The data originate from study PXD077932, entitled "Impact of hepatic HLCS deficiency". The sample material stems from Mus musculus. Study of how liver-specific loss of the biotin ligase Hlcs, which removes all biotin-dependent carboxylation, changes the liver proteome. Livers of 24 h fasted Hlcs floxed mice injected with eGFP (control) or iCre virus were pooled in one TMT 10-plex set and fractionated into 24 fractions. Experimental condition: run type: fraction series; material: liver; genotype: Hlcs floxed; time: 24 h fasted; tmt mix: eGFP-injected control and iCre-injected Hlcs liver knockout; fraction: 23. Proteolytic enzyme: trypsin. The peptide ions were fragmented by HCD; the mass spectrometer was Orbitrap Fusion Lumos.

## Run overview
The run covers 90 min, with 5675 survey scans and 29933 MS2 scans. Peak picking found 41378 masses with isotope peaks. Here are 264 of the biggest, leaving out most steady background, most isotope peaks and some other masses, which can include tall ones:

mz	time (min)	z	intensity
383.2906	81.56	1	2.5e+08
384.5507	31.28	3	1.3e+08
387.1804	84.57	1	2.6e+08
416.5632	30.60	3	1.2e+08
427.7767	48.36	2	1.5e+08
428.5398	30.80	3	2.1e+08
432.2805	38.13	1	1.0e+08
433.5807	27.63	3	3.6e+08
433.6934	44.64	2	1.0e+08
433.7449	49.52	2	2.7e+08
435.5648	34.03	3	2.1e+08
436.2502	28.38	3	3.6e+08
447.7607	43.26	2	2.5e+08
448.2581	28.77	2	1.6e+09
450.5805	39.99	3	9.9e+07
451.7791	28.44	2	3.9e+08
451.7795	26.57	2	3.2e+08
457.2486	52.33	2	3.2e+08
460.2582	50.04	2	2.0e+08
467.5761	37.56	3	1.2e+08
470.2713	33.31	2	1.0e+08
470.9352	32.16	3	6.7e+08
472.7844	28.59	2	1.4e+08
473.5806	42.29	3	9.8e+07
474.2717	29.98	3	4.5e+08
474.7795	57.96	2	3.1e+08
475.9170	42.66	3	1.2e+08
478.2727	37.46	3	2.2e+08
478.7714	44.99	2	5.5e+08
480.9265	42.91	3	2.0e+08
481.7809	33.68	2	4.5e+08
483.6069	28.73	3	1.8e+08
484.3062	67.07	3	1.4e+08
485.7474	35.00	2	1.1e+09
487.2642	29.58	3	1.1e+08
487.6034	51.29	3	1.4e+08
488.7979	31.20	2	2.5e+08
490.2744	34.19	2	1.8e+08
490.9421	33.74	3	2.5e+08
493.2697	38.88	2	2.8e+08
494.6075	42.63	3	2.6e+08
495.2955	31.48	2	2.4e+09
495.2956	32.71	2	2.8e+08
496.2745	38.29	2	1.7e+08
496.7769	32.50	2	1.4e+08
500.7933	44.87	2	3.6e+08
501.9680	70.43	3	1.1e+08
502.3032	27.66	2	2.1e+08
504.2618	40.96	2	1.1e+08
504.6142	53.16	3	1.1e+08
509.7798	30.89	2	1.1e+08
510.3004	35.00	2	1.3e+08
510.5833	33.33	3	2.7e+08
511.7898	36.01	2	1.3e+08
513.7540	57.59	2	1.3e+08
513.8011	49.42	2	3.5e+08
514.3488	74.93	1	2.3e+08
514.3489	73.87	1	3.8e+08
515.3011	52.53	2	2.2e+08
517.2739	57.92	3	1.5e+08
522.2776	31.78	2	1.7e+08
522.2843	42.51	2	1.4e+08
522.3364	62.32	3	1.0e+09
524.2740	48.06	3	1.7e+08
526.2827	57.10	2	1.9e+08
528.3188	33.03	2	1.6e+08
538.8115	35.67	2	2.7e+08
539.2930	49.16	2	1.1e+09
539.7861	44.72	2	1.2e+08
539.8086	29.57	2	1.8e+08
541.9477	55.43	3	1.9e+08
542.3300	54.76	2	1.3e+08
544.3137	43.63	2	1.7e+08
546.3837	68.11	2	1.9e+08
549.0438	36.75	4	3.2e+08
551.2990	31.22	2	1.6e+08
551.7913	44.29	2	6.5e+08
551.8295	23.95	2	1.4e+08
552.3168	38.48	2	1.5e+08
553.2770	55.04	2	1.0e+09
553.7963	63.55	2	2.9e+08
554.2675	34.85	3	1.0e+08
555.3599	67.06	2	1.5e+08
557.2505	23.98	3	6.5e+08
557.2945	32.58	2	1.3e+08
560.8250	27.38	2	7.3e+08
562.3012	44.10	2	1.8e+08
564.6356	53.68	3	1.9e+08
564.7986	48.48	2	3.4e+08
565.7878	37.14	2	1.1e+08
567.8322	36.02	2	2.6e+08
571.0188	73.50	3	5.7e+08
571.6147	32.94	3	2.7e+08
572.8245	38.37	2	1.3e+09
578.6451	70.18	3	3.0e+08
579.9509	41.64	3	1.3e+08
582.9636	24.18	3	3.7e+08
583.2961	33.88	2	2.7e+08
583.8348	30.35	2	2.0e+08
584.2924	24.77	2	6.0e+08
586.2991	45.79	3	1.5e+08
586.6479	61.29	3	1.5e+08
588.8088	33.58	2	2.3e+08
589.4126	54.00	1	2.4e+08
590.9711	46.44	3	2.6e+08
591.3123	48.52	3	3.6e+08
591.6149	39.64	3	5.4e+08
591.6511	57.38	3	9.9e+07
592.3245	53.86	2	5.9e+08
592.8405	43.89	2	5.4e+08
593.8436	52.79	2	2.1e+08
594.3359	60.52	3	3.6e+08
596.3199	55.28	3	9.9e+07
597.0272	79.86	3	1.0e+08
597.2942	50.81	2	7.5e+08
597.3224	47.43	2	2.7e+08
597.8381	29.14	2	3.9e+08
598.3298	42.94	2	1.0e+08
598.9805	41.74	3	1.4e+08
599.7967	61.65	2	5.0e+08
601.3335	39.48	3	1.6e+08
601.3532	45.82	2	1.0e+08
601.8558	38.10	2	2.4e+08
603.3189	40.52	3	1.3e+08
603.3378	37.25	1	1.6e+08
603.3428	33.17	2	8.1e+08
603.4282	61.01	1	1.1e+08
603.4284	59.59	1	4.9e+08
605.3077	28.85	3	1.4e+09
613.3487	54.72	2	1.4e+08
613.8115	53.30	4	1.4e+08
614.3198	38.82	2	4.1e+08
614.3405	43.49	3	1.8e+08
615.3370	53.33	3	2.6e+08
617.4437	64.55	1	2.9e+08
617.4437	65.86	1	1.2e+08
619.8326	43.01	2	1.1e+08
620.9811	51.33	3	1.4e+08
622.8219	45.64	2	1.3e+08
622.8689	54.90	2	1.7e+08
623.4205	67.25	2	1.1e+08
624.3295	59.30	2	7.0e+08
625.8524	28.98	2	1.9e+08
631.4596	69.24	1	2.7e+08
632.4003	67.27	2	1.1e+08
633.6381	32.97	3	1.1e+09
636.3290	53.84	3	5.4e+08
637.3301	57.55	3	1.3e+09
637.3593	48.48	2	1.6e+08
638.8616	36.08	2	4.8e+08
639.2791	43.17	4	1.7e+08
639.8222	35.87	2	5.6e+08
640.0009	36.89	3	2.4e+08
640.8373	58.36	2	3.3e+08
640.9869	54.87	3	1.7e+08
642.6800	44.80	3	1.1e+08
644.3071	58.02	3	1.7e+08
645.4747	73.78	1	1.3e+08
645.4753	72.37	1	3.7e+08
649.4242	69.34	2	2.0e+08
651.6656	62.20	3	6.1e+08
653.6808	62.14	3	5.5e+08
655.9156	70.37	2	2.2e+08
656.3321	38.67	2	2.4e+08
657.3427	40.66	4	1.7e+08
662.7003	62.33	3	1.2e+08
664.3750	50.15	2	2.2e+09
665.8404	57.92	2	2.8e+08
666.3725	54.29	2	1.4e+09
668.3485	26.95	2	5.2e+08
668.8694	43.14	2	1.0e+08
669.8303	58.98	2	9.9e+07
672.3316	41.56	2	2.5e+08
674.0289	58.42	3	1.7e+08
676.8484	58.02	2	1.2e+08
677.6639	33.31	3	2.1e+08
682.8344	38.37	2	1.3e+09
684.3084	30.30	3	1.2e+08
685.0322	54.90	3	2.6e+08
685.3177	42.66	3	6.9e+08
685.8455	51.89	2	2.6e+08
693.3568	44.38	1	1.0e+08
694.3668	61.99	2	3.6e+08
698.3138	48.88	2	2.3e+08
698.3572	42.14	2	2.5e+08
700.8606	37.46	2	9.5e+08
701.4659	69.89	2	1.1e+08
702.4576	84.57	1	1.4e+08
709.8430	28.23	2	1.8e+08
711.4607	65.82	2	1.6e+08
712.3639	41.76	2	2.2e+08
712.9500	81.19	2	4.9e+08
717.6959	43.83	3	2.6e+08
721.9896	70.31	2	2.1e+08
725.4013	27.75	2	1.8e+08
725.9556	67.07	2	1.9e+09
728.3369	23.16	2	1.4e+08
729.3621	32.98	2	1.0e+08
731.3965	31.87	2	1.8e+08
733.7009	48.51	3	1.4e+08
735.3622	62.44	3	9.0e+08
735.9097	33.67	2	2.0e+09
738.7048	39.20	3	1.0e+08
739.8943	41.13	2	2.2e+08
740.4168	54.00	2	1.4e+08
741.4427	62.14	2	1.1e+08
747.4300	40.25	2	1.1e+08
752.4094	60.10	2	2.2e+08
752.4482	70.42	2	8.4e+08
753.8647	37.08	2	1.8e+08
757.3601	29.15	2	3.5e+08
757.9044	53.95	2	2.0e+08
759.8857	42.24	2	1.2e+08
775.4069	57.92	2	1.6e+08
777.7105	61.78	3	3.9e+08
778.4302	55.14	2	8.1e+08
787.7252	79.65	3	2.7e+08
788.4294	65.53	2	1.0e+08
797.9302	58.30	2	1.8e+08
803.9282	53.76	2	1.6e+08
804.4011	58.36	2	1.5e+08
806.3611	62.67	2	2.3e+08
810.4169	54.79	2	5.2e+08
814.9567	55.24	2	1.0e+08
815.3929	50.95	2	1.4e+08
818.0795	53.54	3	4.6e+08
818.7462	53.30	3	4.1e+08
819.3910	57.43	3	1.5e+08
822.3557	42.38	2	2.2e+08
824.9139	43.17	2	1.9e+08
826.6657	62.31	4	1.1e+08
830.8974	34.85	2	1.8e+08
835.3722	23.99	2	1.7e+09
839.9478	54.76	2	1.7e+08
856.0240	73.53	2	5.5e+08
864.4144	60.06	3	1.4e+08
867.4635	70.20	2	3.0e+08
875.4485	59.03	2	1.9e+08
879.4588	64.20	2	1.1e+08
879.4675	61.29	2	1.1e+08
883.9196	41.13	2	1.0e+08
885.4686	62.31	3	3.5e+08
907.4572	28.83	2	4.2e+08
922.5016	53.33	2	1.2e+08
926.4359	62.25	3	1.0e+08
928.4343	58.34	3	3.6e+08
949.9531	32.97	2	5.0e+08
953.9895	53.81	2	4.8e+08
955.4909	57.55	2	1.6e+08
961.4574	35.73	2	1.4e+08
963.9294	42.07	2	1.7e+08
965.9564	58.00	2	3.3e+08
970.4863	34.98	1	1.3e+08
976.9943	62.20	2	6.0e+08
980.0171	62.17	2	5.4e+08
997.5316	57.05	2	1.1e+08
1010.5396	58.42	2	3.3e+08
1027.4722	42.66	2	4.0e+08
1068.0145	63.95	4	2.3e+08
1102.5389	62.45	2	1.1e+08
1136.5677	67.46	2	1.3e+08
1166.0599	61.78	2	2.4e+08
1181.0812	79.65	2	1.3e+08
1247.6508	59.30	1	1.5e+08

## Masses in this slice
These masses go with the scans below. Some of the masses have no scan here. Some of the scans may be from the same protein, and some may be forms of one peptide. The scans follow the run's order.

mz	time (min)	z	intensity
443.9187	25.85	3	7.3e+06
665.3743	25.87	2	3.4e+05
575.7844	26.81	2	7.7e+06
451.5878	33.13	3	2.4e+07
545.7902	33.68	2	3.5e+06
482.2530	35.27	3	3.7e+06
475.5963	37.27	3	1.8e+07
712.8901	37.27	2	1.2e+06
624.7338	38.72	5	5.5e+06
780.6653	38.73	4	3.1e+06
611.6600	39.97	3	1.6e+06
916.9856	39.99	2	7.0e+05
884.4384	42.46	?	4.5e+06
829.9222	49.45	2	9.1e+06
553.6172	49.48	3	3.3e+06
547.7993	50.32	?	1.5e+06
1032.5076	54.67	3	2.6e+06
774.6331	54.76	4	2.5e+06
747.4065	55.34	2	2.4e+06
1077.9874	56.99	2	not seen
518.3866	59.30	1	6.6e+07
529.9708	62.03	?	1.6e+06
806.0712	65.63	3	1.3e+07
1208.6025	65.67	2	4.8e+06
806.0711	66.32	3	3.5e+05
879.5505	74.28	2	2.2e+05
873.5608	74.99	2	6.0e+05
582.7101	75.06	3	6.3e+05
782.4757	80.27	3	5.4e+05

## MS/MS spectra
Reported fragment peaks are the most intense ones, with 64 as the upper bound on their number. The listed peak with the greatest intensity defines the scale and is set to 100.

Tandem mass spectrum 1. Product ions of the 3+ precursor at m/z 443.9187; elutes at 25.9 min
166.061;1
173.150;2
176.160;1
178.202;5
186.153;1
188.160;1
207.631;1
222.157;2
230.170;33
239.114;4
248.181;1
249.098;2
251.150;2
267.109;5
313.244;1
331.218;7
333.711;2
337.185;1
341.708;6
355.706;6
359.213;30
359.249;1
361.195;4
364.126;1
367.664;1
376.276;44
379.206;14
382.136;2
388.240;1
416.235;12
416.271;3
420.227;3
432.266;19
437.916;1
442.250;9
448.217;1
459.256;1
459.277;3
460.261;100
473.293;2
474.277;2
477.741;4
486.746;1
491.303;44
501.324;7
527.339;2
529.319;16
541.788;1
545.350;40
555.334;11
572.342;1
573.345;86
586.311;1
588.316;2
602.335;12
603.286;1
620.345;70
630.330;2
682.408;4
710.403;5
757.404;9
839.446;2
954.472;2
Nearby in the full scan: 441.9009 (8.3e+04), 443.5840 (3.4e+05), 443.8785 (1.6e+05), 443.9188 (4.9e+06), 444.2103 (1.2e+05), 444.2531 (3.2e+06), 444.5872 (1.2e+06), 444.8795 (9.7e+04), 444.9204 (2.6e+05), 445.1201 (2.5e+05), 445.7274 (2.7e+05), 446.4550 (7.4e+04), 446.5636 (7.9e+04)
Matched peaks:
ion	m/z
whole tag	230.170
int. HE-CO	239.114
int. HE-H2O	249.098
int. LH	251.150
int. HE	267.109
a1	331.218
b4++	355.706
b1	359.213
y1-NH3	359.249
int. HED-H2O	364.126
y1	376.276
y4++	379.206
int. HED	382.136
b5++	420.227
a2	432.266
parent-H2O+++	437.916
b2-H2O	442.250
b2	460.261
y2-H2O	473.293
y2-NH3	474.277
b6++	477.741
y2	491.303
a3	545.350
b3-H2O	555.334
b3	573.345
y3-H2O	602.335
y3	620.345
a4	682.408
b4	710.403
y4	757.404
b5	839.446
b6	954.472
Suggested sequence: (+229.16)-ETLHEDK(+229.16)
Confidence: confident

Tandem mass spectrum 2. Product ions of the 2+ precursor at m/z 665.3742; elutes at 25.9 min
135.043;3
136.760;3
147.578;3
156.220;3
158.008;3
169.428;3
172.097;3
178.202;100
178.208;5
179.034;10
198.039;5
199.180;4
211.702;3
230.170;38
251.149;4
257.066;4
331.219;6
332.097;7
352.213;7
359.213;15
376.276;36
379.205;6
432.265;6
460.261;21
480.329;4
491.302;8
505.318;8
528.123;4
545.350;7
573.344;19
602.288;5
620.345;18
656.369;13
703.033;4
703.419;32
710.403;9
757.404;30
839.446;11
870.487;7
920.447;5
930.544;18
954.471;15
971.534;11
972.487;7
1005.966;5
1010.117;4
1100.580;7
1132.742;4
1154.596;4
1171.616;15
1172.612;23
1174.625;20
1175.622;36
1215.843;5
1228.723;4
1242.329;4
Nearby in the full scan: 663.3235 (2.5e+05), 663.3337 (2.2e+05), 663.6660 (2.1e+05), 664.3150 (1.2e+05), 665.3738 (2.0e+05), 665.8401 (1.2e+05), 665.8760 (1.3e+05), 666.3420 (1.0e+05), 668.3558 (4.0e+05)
The same neutral mass as scan 1, in a different charge state and at about the same time. Shared peaks include scan 1's b4, b5, b6, y1, y2, y3, y4 and y4++.
Matched peaks:
ion	m/z
whole tag	230.170
a1	331.219
b1	359.213
y1	376.276
y4++	379.205
a2	432.265
b2	460.261
y2	491.302
a3	545.350
b3	573.344
y3	620.345
parent-H2O++	656.369
b4	710.403
y4	757.404
b5	839.446
y5	870.487
b6	954.471
y6	971.534
Suggested sequence: (+229.16)-ETLHEDK(+229.16)
Confidence: confident

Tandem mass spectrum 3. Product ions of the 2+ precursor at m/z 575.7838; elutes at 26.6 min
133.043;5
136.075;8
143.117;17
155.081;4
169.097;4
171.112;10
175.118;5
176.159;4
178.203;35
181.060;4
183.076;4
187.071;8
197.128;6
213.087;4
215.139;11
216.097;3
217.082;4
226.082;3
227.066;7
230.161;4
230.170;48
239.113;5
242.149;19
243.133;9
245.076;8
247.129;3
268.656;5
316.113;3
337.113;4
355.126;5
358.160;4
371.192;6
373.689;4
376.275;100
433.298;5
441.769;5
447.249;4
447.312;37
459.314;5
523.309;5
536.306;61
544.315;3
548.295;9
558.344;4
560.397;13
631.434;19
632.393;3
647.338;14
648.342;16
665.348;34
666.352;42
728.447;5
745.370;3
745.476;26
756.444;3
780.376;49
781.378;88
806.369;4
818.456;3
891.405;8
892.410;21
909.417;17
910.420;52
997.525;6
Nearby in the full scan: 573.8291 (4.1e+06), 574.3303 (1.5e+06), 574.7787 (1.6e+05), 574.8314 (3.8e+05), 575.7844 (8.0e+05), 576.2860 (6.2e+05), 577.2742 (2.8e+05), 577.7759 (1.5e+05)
Matched peaks:
ion	m/z
imm(C(cam))	133.043
whole tag	230.170
b3	242.149
int. LED	358.160
b4	371.192
y1	376.275
y2	536.306
y3-H2O	647.338
y3	665.348
y4	780.376
y5-H2O	891.405
y5	909.417
Suggested sequence: AGLEDEC(+57.02)K(+229.16)
Confidence: confident

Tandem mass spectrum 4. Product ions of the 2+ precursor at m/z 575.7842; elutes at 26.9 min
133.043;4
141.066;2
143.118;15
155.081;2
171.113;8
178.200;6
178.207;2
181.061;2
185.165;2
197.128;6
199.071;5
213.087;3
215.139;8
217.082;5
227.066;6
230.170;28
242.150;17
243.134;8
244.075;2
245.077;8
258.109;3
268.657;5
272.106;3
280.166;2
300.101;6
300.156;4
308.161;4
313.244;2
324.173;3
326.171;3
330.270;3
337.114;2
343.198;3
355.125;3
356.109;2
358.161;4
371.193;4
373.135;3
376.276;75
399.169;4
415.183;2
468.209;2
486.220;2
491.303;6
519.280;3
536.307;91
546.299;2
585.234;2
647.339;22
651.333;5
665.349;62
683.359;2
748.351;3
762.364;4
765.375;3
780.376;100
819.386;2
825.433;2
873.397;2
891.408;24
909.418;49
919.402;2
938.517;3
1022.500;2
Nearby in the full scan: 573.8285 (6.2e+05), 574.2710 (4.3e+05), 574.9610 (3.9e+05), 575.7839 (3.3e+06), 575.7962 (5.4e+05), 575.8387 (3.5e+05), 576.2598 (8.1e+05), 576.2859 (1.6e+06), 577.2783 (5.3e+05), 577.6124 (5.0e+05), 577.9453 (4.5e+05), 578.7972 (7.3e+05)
Same precursor as scan 3 and at about the same time. Shared peaks include scan 3's b3, b4, y1, y2, y3, y4 and y5.
Matched peaks:
ion	m/z
imm(C(cam))	133.043
int. GL-CO	143.118
int. GL	171.113
int. LE-CO	215.139
int. ED-CO	217.082
int. ED-H2O	227.066
whole tag	230.170
b3	242.150
int. LE	243.134
int. ED	245.077
int. GLE	300.156
a4	343.198
int. LED	358.161
b4	371.193
y1	376.276
int. GLED	415.183
b5-H2O	468.209
b5	486.220
y2-NH3	519.280
y2	536.307
y3-H2O	647.339
y3	665.349
y4-H2O	762.364
y4	780.376
y5-H2O	891.408
y5	909.418
y6	1022.500
Suggested sequence: AGLEDEC(+57.02)K(+229.16)
Confidence: confident

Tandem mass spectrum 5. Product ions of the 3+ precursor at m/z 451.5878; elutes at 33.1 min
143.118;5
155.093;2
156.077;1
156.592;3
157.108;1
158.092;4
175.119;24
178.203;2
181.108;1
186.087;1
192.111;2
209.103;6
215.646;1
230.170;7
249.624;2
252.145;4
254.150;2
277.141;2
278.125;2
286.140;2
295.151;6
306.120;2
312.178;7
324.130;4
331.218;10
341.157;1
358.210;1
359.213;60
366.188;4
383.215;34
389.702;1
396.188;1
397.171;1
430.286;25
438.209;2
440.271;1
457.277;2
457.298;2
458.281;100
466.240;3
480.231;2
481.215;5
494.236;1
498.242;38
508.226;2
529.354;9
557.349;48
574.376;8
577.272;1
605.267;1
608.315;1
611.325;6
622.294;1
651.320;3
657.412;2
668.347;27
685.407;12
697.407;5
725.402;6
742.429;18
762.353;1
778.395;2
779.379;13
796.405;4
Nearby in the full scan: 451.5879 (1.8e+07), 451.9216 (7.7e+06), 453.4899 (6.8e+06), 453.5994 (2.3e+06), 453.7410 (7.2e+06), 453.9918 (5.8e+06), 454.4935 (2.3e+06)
Matched peaks:
ion	m/z
y2++	156.592
y1-H2O	157.108
y1-NH3	158.092
y1	175.119
int. AH-CO	181.108
int. QG	186.087
y3++	192.111
int. AH	209.103
whole tag	230.170
y4++	249.624
int. GID	286.140
y2-NH3	295.151
y2	312.178
int. DAH	324.130
a1	331.218
b1	359.213
y3-NH3	366.188
y3	383.215
y7-H2O++	389.702
a2	430.286
b2-H2O	440.271
b2	458.281
y4-H2O	480.231
y4-NH3	481.215
y4	498.242
a3	529.354
b3	557.349
y5	611.325
y6-NH3	651.320
a4	657.412
y6	668.347
b4	685.407
b5-NH3	725.402
b5	742.429
y7-H2O	778.395
y7-NH3	779.379
y7	796.405
Suggested sequence: (+229.16)-EVVQGIDAHR
Confidence: confident

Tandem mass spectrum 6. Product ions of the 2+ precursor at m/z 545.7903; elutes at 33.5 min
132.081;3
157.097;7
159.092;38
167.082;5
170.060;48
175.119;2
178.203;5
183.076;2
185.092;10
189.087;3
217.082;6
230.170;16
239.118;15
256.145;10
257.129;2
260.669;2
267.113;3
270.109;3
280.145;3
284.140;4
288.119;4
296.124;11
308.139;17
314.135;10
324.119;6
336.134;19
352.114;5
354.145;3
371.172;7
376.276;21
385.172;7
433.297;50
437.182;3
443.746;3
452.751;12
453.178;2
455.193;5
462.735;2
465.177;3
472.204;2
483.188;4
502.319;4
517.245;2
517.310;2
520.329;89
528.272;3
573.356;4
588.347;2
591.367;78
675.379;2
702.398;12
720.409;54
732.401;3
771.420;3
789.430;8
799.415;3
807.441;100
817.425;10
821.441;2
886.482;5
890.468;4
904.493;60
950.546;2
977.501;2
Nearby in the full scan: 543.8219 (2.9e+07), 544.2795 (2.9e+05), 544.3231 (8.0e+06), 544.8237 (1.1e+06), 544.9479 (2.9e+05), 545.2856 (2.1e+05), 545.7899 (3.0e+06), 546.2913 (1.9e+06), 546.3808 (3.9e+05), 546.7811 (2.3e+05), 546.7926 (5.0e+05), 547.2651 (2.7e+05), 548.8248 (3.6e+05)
Matched peaks:
ion	m/z
int. PS-CO	157.097
imm(W)	159.092
int. PS-H2O	167.082
int. PS	185.092
int. SE-CO	189.087
int. SE	217.082
whole tag	230.170
a2	256.145
int. SEA-H2O	270.109
b2	284.140
int. SEA	288.119
int. PSE-H2O	296.124
int. PSE	314.135
b3	371.172
y1	376.276
int. PSEA	385.172
y2	433.297
y7-H2O++	443.746
y7++	452.751
int. PSEAS	472.204
y3-H2O	502.319
y3	520.329
y4-H2O	573.356
y4	591.367
y5-H2O	702.398
y5	720.409
y6-H2O	789.430
y6	807.441
y7-H2O	886.482
y7	904.493
Suggested sequence: WPSEASGK(+229.16)
Confidence: confident

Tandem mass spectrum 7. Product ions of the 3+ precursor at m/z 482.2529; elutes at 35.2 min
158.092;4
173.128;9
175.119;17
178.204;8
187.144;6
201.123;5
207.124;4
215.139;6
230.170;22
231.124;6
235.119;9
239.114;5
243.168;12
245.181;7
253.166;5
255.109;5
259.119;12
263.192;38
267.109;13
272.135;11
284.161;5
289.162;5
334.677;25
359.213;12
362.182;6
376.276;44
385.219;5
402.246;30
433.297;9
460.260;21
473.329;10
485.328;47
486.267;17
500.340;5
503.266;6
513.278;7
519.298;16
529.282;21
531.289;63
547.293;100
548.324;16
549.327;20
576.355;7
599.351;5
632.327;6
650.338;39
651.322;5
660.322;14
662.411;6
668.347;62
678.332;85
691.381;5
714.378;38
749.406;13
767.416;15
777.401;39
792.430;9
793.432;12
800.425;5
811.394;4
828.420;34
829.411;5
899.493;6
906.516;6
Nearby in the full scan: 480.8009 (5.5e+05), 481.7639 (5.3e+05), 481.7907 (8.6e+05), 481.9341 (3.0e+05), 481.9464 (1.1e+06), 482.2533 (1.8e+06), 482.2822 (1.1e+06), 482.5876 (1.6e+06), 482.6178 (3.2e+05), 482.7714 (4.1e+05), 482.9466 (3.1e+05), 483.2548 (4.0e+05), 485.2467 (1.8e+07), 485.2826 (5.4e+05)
Matched peaks:
ion	m/z
y1-NH3	158.092
y1	175.119
whole tag	230.170
int. HE-CO	239.114
int. HE	267.109
y2-NH3	272.135
y2	289.162
y5++	334.677
b1	359.213
y3-NH3	385.219
y3	402.246
b2	460.260
y4-H2O	513.278
a3	519.298
b3-H2O	529.282
y4	531.289
b3	547.293
y5-H2O	650.338
y5-NH3	651.322
b4-H2O	660.322
y5	668.347
b4	678.332
y6-H2O	749.406
y6	767.416
b5	777.401
Suggested sequence: (+229.16)-ETSMVHELNR
Confidence: confident

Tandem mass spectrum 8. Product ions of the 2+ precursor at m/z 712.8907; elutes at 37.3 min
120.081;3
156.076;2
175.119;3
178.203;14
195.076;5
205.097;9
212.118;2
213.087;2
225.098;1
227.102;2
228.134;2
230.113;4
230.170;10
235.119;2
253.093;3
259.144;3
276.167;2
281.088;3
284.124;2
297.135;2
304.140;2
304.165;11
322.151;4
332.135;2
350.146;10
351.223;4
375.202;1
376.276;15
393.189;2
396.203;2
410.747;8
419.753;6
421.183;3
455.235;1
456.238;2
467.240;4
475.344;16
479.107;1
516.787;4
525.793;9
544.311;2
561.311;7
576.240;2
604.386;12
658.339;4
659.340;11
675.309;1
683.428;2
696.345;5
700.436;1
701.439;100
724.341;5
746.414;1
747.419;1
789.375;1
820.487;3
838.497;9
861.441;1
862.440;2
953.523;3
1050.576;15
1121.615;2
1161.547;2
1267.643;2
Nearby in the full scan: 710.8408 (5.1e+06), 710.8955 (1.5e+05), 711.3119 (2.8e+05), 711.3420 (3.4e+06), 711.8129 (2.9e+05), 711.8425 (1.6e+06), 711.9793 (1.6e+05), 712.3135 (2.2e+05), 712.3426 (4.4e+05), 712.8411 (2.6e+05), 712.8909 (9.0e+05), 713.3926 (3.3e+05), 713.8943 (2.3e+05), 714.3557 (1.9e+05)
Matched peaks:
ion	m/z
imm(F)	120.081
b2	205.097
int. PD	213.087
int. DH-CO	225.098
int. PE	227.102
int. GVA	228.134
whole tag	230.170
int. HP	235.119
int. DH	253.093
a3	276.167
int. APD	284.124
b3	304.165
int. PDH	350.146
b4	375.202
y1	376.276
y5-H2O++	410.747
y5++	419.753
int. APDH	421.183
y2	475.344
y7-H2O++	516.787
y7++	525.793
y8++	561.311
int. PDHPE	576.240
y3	604.386
int. PDHPEV	675.309
y4-H2O	683.428
a7	696.345
y4	701.439
b7	724.341
y5-H2O	820.487
y5	838.497
y6	953.523
y7	1050.576
y8	1121.615
Suggested sequence: FGVAPDHPEVK(+229.16)
Confidence: confident

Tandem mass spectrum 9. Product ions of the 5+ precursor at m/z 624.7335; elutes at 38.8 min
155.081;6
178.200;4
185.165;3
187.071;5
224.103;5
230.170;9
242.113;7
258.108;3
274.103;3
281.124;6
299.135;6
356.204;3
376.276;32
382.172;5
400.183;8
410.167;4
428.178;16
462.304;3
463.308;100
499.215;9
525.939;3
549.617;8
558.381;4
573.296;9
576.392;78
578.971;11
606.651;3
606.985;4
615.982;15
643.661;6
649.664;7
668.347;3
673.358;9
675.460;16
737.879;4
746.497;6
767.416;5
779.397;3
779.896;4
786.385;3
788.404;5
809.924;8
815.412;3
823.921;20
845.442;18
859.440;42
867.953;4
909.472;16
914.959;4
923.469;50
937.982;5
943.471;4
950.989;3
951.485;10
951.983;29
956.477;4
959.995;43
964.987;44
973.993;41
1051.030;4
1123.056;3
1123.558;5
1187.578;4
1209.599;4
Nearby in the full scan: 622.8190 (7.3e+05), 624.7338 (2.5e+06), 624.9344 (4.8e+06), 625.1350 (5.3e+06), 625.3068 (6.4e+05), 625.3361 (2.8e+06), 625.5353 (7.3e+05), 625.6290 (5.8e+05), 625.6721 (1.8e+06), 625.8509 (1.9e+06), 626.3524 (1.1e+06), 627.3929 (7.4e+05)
Matched peaks:
ion	m/z
int. PG	155.081
int. GE	187.071
int. PGS-H2O	224.103
whole tag	230.170
int. PGS	242.113
int. GEA	258.108
int. SGE	274.103
int. PGSG	299.135
b3	356.204
y1	376.276
int. PGSGE	428.178
y2	463.308
int. PGSGEA	499.215
b14+++	525.939
b15+++	549.617
y3-H2O	558.381
b16+++	573.296
y3	576.392
b17+++	615.982
b18+++	649.664
b6	668.347
b12++	673.358
y4	675.460
b13++	737.879
y5	746.497
b7	767.416
b14-H2O++	779.397
b14-NH3++	779.896
b14++	788.404
b15-NH3++	815.412
b15++	823.921
b16++	859.440
b17-NH3++	914.959
b17++	923.469
b18-H2O++	964.987
b18++	973.993
b20++	1051.030
b22++	1123.056
b22++ iso1	1123.558
b23++	1187.578
Suggested sequence: AQRPSQVHGLRDETAAQTPGSGEAVLSK(+229.16)
Confidence: confident

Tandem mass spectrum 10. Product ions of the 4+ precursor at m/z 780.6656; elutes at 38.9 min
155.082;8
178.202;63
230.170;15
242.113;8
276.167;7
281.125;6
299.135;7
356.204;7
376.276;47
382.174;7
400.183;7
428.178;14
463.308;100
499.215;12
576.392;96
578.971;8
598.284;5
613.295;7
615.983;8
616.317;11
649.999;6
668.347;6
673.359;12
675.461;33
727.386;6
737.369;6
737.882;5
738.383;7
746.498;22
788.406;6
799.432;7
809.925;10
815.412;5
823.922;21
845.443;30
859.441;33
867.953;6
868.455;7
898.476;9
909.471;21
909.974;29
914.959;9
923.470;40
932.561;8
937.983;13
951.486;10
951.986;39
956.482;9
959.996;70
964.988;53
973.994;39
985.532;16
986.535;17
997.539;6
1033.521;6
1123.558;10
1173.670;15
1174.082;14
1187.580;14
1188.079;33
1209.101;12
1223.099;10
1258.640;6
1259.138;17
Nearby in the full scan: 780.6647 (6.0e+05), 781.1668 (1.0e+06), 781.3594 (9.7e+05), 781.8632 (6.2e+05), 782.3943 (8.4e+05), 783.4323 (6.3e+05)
Same neutral mass as scan 9, in a different charge state and at about the same time. The peaks in common include scan 9's b17+++, b18++, b23++, y1, y2, y3, y4 and y5.
Matched peaks:
ion	m/z
int. PG	155.082
whole tag	230.170
int. PGS	242.113
int. PGSG	299.135
b3	356.204
y1	376.276
int. PGSGE	428.178
y2	463.308
int. PGSGEA	499.215
y3	576.392
b17+++	615.983
b17+++ iso1	616.317
b6	668.347
b12++	673.359
y4	675.461
b13++	737.882
b13++ iso1	738.383
y5	746.498
b14++	788.406
b15-NH3++	815.412
b15++	823.922
b16++	859.441
b17-NH3++	914.959
b17++	923.470
y7	932.561
b18-H2O++	964.988
b18++	973.994
y10	1173.670
b23++	1187.580
b23++ iso1	1188.079
b24++	1223.099
Suggested sequence: AQRPSQVHGLRDETAAQTPGSGEAVLSK(+229.16)
Confidence: confident

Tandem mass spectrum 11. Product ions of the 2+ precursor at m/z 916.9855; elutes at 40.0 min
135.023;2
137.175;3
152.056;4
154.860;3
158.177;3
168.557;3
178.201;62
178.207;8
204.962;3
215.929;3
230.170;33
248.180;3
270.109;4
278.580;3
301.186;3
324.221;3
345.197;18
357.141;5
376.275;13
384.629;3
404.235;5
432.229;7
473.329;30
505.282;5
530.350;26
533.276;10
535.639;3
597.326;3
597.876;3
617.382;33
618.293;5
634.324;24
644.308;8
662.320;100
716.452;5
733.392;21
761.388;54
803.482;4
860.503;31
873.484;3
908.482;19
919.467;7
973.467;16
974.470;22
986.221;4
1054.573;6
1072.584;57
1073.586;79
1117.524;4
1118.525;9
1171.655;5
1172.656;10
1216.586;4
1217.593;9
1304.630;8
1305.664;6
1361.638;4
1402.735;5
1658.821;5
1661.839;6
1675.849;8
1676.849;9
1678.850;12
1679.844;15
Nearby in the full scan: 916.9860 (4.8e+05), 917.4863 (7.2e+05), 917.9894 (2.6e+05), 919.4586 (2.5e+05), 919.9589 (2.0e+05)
Matched peaks:
ion	m/z
whole tag	230.170
int. PDG	270.109
b1	345.197
int. PDGS	357.141
y1	376.275
a2	404.235
b2	432.229
y2	473.329
a3	505.282
y3	530.350
b3	533.276
y4	617.382
a4	634.324
b4-H2O	644.308
b4	662.320
y5	716.452
a5	733.392
b5	761.388
y6	803.482
y7	860.503
b7	973.467
y9-H2O	1054.573
y9	1072.584
b9	1117.524
y10	1171.655
b10	1216.586
Suggested sequence: (+229.16)-DSTEVPDGSVSGPK(+229.16)
Confidence: confident

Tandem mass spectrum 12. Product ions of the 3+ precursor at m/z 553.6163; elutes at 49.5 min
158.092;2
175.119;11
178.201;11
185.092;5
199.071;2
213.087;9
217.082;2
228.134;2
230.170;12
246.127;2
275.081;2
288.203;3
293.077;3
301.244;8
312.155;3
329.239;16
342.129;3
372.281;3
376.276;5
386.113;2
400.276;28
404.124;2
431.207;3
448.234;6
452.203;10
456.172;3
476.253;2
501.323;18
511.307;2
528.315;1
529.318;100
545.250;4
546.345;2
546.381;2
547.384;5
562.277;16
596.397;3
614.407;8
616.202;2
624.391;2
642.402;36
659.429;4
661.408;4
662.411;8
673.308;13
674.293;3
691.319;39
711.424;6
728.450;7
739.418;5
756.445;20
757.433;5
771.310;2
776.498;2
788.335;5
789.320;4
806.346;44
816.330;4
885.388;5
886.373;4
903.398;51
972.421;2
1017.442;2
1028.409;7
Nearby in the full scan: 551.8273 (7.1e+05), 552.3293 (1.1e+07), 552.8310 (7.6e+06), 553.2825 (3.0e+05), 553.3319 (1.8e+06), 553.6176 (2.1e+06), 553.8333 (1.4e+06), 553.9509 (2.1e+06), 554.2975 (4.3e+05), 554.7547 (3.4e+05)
Matched peaks:
ion	m/z
y1-NH3	158.092
y1	175.119
int. PD-CO	185.092
int. PD	213.087
int. LN	228.134
whole tag	230.170
int. NC(+57.02)	275.081
y2	288.203
a1	301.244
b1	329.239
int. PDE	342.129
a2	372.281
int. ENC(+57.02)-H2O	386.113
b2	400.276
int. ENC(+57.02)	404.124
y3-NH3	431.207
y3	448.234
y7++	452.203
int. NPDE	456.172
a3	501.323
b3-H2O	511.307
b3	529.318
y4-NH3	545.250
y4	562.277
a4	614.407
int. PDENC(+57.02)	616.202
b4-H2O	624.391
b4	642.402
y5-H2O	673.308
y5-NH3	674.293
y5	691.319
a5	728.450
b5-NH3	739.418
b5	756.445
y6-H2O	788.335
y6-NH3	789.320
y6	806.346
y7-H2O	885.388
y7-NH3	886.373
y7	903.398
y8	1017.442
Suggested sequence: (+229.16)-VAELNPDENC(+57.02)IR
Confidence: confident

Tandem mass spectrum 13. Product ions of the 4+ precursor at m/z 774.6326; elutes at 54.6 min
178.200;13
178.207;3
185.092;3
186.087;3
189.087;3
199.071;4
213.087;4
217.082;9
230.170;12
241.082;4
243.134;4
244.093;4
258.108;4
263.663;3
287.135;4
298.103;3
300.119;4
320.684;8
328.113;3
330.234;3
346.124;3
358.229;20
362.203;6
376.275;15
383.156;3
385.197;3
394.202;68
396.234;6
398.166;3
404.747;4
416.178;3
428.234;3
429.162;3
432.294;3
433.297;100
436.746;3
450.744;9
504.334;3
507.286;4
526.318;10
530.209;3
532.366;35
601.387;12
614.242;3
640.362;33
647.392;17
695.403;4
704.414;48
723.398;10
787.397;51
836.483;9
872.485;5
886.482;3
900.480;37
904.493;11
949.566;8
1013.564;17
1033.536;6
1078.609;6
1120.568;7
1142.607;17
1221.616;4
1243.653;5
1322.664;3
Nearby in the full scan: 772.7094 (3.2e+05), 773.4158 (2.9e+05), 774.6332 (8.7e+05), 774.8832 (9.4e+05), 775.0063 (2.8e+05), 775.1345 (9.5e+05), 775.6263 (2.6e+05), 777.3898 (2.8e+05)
Matched peaks:
ion	m/z
int. AN	186.087
int. TS	189.087
int. ES-H2O	199.071
int. ES	217.082
whole tag	230.170
int. LE	243.134
int. AGD	244.093
int. QE	258.108
int. TGQ	287.135
int. ESE-H2O	328.113
a1	330.234
int. ESE	346.124
b1	358.229
y1	376.275
int. ETGQ	416.178
y2	433.297
b3	526.318
y3	532.366
b4	640.362
y4	647.392
y5	704.414
b5-CH4SO	723.398
b5	787.397
b6-CH4SO	836.483
a6	872.485
y7-H2O	886.482
b6	900.480
y7	904.493
b7-CH4SO	949.566
b7	1013.564
y8	1033.536
b8-CH4SO	1078.609
y9	1120.568
b8	1142.607
y10	1221.616
b9	1243.653
y11	1322.664
Suggested sequence: (+229.16)-QPANM(+15.99)ILETGQESETTSEEAGDVGK(+229.16)
Confidence: confident

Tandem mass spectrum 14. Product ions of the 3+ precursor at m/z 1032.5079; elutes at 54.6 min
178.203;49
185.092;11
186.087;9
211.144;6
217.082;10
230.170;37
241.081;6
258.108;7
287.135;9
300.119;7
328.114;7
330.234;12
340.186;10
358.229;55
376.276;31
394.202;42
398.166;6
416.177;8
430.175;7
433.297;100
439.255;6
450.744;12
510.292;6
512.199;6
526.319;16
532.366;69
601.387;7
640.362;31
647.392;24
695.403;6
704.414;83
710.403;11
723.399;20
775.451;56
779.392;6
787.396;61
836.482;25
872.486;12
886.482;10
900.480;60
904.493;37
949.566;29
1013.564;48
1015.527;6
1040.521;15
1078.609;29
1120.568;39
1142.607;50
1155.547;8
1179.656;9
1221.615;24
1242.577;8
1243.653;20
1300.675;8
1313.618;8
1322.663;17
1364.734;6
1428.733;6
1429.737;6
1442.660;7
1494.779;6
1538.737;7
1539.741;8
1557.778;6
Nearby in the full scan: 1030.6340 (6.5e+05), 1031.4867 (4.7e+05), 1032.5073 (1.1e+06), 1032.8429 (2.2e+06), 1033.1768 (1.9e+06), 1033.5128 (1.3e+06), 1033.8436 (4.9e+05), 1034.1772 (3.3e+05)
The same neutral mass as scan 13, at another charge and at about the same time. Shared peaks include that scan's y2, y3, y4, y5, y7, y9, y10 and y11.
Matched peaks:
ion	m/z
int. AN	186.087
int. ES	217.082
whole tag	230.170
int. QE	258.108
int. TGQ	287.135
a1	330.234
b1	358.229
y1	376.276
int. ETGQ	416.177
int. PANM(+15.99)	430.175
y2	433.297
b3	526.319
y3	532.366
b4	640.362
y4	647.392
y5	704.414
b5-CH4SO	723.399
y6	775.451
b5	787.396
b6-CH4SO	836.482
a6	872.486
y7-H2O	886.482
b6	900.480
y7	904.493
b7-CH4SO	949.566
b7	1013.564
y8-H2O	1015.527
b8-CH4SO	1078.609
y9	1120.568
b8	1142.607
b9-CH4SO	1179.656
y10	1221.615
b9	1243.653
b10	1300.675
y11	1322.663
b11-CH4SO	1364.734
b11	1428.733
b11 iso1	1429.737
y13	1538.737
y13 iso1	1539.741
b12	1557.778
Suggested sequence: (+229.16)-QPANM(+15.99)ILETGQESETTSEEAGDVGK(+229.16)
Confidence: confident

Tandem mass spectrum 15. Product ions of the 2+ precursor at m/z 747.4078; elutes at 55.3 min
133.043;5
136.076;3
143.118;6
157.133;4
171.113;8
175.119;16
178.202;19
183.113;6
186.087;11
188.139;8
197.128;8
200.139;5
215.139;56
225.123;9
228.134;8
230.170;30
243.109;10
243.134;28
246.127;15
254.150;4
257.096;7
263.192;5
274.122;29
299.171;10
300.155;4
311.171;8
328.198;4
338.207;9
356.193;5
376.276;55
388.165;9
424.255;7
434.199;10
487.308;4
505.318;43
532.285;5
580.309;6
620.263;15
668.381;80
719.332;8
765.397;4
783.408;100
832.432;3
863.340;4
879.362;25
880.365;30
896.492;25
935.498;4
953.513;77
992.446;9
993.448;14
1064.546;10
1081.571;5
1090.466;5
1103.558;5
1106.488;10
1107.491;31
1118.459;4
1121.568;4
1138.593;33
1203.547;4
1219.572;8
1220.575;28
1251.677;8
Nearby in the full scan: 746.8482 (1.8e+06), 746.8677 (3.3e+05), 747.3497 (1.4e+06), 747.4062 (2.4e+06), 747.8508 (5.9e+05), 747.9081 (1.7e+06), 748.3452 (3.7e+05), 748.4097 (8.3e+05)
Matched peaks:
ion	m/z
imm(Y)	136.076
int. LG-CO	143.118
int. LG	171.113
int. GQ	186.087
a2	215.139
b2-H2O	225.123
whole tag	230.170
int. GQG	243.109
b2	243.134
int. LGQ	299.171
b3-H2O	338.207
int. LGQG	356.193
y1	376.276
y2-H2O	487.308
y2	505.318
y7-H2O++	532.285
b6-H2O	580.309
y3	668.381
y4-H2O	765.397
y4	783.408
y5	896.492
y6-H2O	935.498
y6	953.513
y7-NH3	1064.546
y7	1081.571
y8-NH3	1121.568
y8	1138.593
y9	1251.677
Suggested sequence: ELLGQGIDYEK(+229.16)
Confidence: confident

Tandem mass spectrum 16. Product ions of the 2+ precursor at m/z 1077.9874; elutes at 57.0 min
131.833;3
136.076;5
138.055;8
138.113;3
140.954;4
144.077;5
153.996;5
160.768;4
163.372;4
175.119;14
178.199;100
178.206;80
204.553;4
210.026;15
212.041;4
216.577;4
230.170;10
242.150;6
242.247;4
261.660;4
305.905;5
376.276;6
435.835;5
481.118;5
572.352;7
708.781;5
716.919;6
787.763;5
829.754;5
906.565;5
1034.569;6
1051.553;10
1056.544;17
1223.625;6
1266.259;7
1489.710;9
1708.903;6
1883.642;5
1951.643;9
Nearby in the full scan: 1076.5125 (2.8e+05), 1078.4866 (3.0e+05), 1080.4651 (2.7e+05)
Matched peaks: no assignments
Suggested sequence: none found

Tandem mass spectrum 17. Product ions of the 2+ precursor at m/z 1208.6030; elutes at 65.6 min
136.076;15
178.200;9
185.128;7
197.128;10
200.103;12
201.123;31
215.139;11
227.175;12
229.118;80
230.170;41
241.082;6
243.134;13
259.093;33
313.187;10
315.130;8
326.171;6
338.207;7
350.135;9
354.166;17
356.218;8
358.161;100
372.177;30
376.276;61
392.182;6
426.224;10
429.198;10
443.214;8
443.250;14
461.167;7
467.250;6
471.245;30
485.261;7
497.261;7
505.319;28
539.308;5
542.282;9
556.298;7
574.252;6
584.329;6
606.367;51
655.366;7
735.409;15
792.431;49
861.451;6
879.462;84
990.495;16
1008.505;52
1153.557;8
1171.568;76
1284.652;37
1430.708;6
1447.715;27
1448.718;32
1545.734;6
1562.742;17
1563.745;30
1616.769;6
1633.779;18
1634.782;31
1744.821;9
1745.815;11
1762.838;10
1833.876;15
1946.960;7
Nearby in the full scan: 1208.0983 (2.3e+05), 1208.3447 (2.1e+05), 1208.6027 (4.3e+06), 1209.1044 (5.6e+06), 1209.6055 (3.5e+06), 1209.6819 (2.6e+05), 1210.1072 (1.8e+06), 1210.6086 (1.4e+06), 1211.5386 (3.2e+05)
Matched peaks:
ion	m/z
imm(Y)	136.076
int. LA	185.128
int. AQ	200.103
a2	201.123
int. EI-CO	215.139
int. IL	227.175
b2	229.118
whole tag	230.170
int. EE-H2O	241.082
int. EI	243.134
int. EE	259.093
int. LAQ	313.187
int. QAD	315.130
int. EIL-H2O	338.207
int. ADY	350.135
int. EEI-H2O	354.166
int. EIL	356.218
b3	358.161
int. EEI	372.177
y1	376.276
int. DYL	392.182
a4	443.250
b4	471.245
int. EEIL	485.261
y2	505.319
b5	584.329
y3	606.367
b6	655.366
y4	735.409
y5	792.431
y6-H2O	861.451
y6	879.462
y7-H2O	990.495
y7	1008.505
y8-H2O	1153.557
y8	1171.568
y9	1284.652
y10	1447.715
y10 iso1	1448.718
y11	1562.742
y11 iso1	1563.745
y12	1633.779
y12 iso1	1634.782
y13-NH3	1744.821
y13-NH3 iso1	1745.815
Suggested sequence: VEEILAQADYLYESGETEK(+229.16)
Confidence: confident

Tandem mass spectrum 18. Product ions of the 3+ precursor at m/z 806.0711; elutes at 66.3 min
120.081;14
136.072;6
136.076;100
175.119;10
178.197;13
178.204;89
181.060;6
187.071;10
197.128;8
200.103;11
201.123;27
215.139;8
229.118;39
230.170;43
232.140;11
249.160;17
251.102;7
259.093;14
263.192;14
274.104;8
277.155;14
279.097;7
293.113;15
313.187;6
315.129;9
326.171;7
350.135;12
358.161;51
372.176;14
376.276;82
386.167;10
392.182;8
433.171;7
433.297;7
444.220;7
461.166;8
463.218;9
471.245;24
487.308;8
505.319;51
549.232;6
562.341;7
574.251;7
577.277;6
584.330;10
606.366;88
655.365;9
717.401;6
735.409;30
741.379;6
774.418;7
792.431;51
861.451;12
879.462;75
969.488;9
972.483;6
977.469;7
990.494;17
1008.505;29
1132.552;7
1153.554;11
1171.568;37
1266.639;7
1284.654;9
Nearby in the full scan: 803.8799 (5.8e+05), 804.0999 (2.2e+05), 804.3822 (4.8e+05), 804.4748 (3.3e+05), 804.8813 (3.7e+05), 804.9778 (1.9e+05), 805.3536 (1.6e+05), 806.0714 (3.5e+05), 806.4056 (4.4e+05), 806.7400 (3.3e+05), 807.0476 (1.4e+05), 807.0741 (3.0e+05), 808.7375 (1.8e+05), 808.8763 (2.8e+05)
Same neutral mass as scan 17, in a different charge state. Recurring here: that scan's y2, y3, y4, y5, y6, y7, y8 and y9.
Matched peaks:
ion	m/z
imm(Y)	136.076
int. AD	187.071
int. AQ	200.103
a2	201.123
b2	229.118
whole tag	230.170
int. YL-CO	249.160
int. DY-CO	251.102
int. EE	259.093
int. ESG	274.104
int. YL	277.155
int. DY	279.097
int. YE	293.113
int. LAQ	313.187
int. QAD	315.129
int. ADY	350.135
b3	358.161
int. EEI	372.176
y1	376.276
int. AQAD	386.167
int. DYL	392.182
int. ADYL	463.218
b4	471.245
y2-H2O	487.308
y2	505.319
y8-H2O++	577.277
b5	584.330
y3	606.366
b6	655.365
y4-H2O	717.401
y4	735.409
y5-H2O	774.418
y5	792.431
y6-H2O	861.451
y6	879.462
b9	969.488
y7-H2O	990.494
y7	1008.505
b10	1132.552
y8-H2O	1153.554
y8	1171.568
y9-H2O	1266.639
y9	1284.654
Suggested sequence: VEEILAQADYLYESGETEK(+229.16)
Confidence: confident

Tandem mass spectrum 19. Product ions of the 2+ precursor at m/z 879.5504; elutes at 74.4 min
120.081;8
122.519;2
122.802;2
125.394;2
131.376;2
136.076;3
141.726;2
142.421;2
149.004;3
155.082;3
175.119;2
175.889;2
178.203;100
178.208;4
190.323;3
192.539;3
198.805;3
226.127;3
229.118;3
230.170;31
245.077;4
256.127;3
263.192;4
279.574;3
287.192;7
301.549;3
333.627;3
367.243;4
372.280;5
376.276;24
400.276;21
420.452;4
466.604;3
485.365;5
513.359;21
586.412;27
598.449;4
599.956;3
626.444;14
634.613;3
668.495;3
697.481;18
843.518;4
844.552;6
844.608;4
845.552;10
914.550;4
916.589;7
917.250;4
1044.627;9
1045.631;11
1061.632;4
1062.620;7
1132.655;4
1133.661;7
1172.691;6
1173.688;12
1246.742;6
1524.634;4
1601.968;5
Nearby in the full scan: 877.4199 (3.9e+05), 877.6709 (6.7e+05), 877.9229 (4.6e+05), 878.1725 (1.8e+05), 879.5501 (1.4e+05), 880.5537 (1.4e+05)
Matched peaks:
ion	m/z
imm(F)	120.081
whole tag	230.170
b1	287.192
a2	372.280
y1	376.276
b2	400.276
a3	485.365
b3	513.359
y3	586.412
a4	598.449
b4	626.444
b5	697.481
y5	843.518
b6	844.552
y6	914.550
b8	1044.627
b8 iso1	1045.631
y8	1132.655
b9	1172.691
Suggested sequence: (+229.16)-GLLLAFAEQPIK(+229.16)
Confidence: confident

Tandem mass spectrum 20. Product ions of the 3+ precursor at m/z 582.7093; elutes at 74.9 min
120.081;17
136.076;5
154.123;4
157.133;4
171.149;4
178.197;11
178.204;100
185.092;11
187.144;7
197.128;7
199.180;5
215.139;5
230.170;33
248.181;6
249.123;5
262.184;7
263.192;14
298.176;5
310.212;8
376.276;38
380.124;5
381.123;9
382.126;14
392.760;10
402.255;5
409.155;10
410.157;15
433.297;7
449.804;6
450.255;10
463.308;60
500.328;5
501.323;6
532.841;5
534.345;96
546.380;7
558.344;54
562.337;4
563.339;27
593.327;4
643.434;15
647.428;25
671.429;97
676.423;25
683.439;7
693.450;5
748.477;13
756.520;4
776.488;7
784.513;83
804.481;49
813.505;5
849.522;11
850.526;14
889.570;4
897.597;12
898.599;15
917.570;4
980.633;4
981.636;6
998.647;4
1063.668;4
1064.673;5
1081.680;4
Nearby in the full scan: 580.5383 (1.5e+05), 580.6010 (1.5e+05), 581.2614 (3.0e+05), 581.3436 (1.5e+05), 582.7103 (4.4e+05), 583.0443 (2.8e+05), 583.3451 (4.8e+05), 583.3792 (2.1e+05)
Matched peaks:
ion	m/z
int. IT-CO	187.144
int. IT-H2O	197.128
int. IT	215.139
whole tag	230.170
y1	376.276
b2	402.255
y2	463.308
b3	501.323
y3	534.345
b4	558.344
a5	643.434
y4	647.428
b5	671.429
y5	748.477
a6	756.520
b6	784.513
y6	849.522
b7	897.597
b8-H2O	980.633
b8	998.647
b9-H2O	1081.680
Suggested sequence: (+229.16)-ATVGILITTIASK(+229.16)
Confidence: confident

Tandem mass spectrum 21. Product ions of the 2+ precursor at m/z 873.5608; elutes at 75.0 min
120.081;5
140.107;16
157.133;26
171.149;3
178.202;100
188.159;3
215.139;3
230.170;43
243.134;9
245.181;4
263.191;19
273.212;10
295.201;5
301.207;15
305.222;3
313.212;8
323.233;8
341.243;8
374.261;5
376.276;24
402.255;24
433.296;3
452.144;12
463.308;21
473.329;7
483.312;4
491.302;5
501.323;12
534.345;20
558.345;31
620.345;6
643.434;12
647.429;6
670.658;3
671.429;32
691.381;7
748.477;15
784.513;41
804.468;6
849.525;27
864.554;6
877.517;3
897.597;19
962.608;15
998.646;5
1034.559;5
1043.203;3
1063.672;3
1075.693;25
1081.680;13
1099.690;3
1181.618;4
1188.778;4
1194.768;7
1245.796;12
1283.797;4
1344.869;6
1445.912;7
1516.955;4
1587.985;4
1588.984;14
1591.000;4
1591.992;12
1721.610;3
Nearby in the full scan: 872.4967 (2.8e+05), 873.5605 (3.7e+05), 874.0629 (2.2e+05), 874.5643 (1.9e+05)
The same neutral mass as scan 20, in a different charge state and at about the same time. The peaks in common include that scan's b7, b8, y1, y2, y3, y4, y5 and y6.
Matched peaks:
ion	m/z
int. IT	215.139
whole tag	230.170
a1	273.212
b1	301.207
a2	374.261
y1	376.276
b2	402.255
y2	463.308
a3	473.329
b3-H2O	483.312
b3	501.323
y3	534.345
b4	558.345
a5	643.434
y4	647.429
b5	671.429
y5	748.477
b6	784.513
y6	849.525
parent-H2O++	864.554
b7	897.597
y7	962.608
b8	998.646
y8	1075.693
b9-H2O	1081.680
b9	1099.690
y9	1188.778
b10-H2O	1194.768
y10	1245.796
y11	1344.869
y12	1445.912
Suggested sequence: (+229.16)-ATVGILITTIASK(+229.16)
Confidence: confident

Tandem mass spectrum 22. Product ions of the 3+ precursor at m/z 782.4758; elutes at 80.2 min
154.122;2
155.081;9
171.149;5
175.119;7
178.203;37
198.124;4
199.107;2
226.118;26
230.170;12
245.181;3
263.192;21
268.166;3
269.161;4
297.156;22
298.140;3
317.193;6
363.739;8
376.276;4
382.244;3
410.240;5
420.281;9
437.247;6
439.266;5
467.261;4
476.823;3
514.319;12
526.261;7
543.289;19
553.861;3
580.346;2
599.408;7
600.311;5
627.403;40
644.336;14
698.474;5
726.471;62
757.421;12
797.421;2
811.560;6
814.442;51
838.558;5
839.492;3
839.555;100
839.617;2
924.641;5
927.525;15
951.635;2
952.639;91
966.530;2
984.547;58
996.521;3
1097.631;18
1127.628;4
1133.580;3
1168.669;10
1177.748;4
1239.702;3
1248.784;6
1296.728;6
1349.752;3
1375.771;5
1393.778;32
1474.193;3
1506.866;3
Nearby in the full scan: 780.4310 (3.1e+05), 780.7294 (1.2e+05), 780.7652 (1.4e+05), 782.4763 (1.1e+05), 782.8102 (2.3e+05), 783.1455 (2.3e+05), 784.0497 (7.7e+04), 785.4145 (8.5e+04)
Matched peaks:
ion	m/z
int. PG	155.081
y1	175.119
int. TP	199.107
int. PGA	226.118
whole tag	230.170
int. LPG	268.166
int. PGAA	297.156
int. PEA	298.140
y3	317.193
int. PGAAL	410.240
int. PGAALG	467.261
b3	514.319
y5-NH3	526.261
y5	543.289
a4	599.408
b4	627.403
y6	644.336
a5	698.474
b5	726.471
y7	757.421
y8-NH3	797.421
a6	811.560
y8	814.442
b6	839.555
a7	924.641
y9	927.525
b7	952.639
y10-H2O	966.530
y10	984.547
y11	1097.631
y12	1168.669
b10	1177.748
y13	1239.702
b11	1248.784
y14	1296.728
y15-H2O	1375.771
y15	1393.778
y16	1506.866
Suggested sequence: (+229.16)-IGNLVLLPGAALGIGLTPEAAR
Confidence: confident

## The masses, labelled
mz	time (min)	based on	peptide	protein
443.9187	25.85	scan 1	(+229.16)-ETLHEDK(+229.16)	Mia3
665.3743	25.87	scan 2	(+229.16)-ETLHEDK(+229.16)	Mia3
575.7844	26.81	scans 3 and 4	AGLEDEC(+57.02)K(+229.16)	Mia3
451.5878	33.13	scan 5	(+229.16)-EVVQGIDAHR	Fggy
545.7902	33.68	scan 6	WPSEASGK(+229.16)	Mia3
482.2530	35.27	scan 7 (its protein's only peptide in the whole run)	(+229.16)-ETSMVHELNR	Sec61a1 (rests on one peptide)
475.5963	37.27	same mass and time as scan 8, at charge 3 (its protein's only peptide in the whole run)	FGVAPDHPEVK(+229.16)	Fdxr (rests on one peptide)
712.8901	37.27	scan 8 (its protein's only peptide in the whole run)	FGVAPDHPEVK(+229.16)	Fdxr (rests on one peptide)
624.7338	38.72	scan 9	AQRPSQVHGLRDETAAQTPGSGEAVLSK(+229.16)	Mia3
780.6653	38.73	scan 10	AQRPSQVHGLRDETAAQTPGSGEAVLSK(+229.16)	Mia3
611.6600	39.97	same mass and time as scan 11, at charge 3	(+229.16)-DSTEVPDGSVSGPK(+229.16)	Mia3
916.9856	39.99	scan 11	(+229.16)-DSTEVPDGSVSGPK(+229.16)	Mia3
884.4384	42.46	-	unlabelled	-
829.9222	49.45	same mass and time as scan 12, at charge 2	(+229.16)-VAELNPDENC(+57.02)IR	Sqor
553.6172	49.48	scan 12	(+229.16)-VAELNPDENC(+57.02)IR	Sqor
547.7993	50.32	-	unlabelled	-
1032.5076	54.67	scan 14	(+229.16)-QPANM(+15.99)ILETGQESETTSEEAGDVGK(+229.16)	Mia3
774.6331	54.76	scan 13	(+229.16)-QPANM(+15.99)ILETGQESETTSEEAGDVGK(+229.16)	Mia3
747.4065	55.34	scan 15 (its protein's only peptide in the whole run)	ELLGQGIDYEK(+229.16)	Commd4 (rests on one peptide)
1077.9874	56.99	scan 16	unlabelled	-
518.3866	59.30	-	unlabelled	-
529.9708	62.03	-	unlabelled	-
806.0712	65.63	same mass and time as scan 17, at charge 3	VEEILAQADYLYESGETEK(+229.16)	Rmdn1
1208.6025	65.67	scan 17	VEEILAQADYLYESGETEK(+229.16)	Rmdn1
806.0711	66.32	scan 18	VEEILAQADYLYESGETEK(+229.16)	Rmdn1
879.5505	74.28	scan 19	(+229.16)-GLLLAFAEQPIK(+229.16)	Fggy
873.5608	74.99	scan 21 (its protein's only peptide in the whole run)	(+229.16)-ATVGILITTIASK(+229.16)	Tnpo1 (rests on one peptide)
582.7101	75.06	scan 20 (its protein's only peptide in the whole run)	(+229.16)-ATVGILITTIASK(+229.16)	Tnpo1 (rests on one peptide)
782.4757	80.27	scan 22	(+229.16)-IGNLVLLPGAALGIGLTPEAAR	Fggy

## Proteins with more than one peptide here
- Scans 1, 2, 3, 4, 6, 9, 10, 11, 13 and 14: 6 peptides of Transport and Golgi organization protein 1 homolog (Mia3, Q8BI84). These scans cover residues 523-529, 576-589, 756-780, 800-827, 1534-1541 and 1743-1750 of its 1930 residues.
- Scans 5, 19 and 22: 3 peptides of FGGY carbohydrate kinase domain-containing protein (Fggy, A2AJL3). These scans cover residues 32-43, 69-78 and 224-245 of its 552 residues.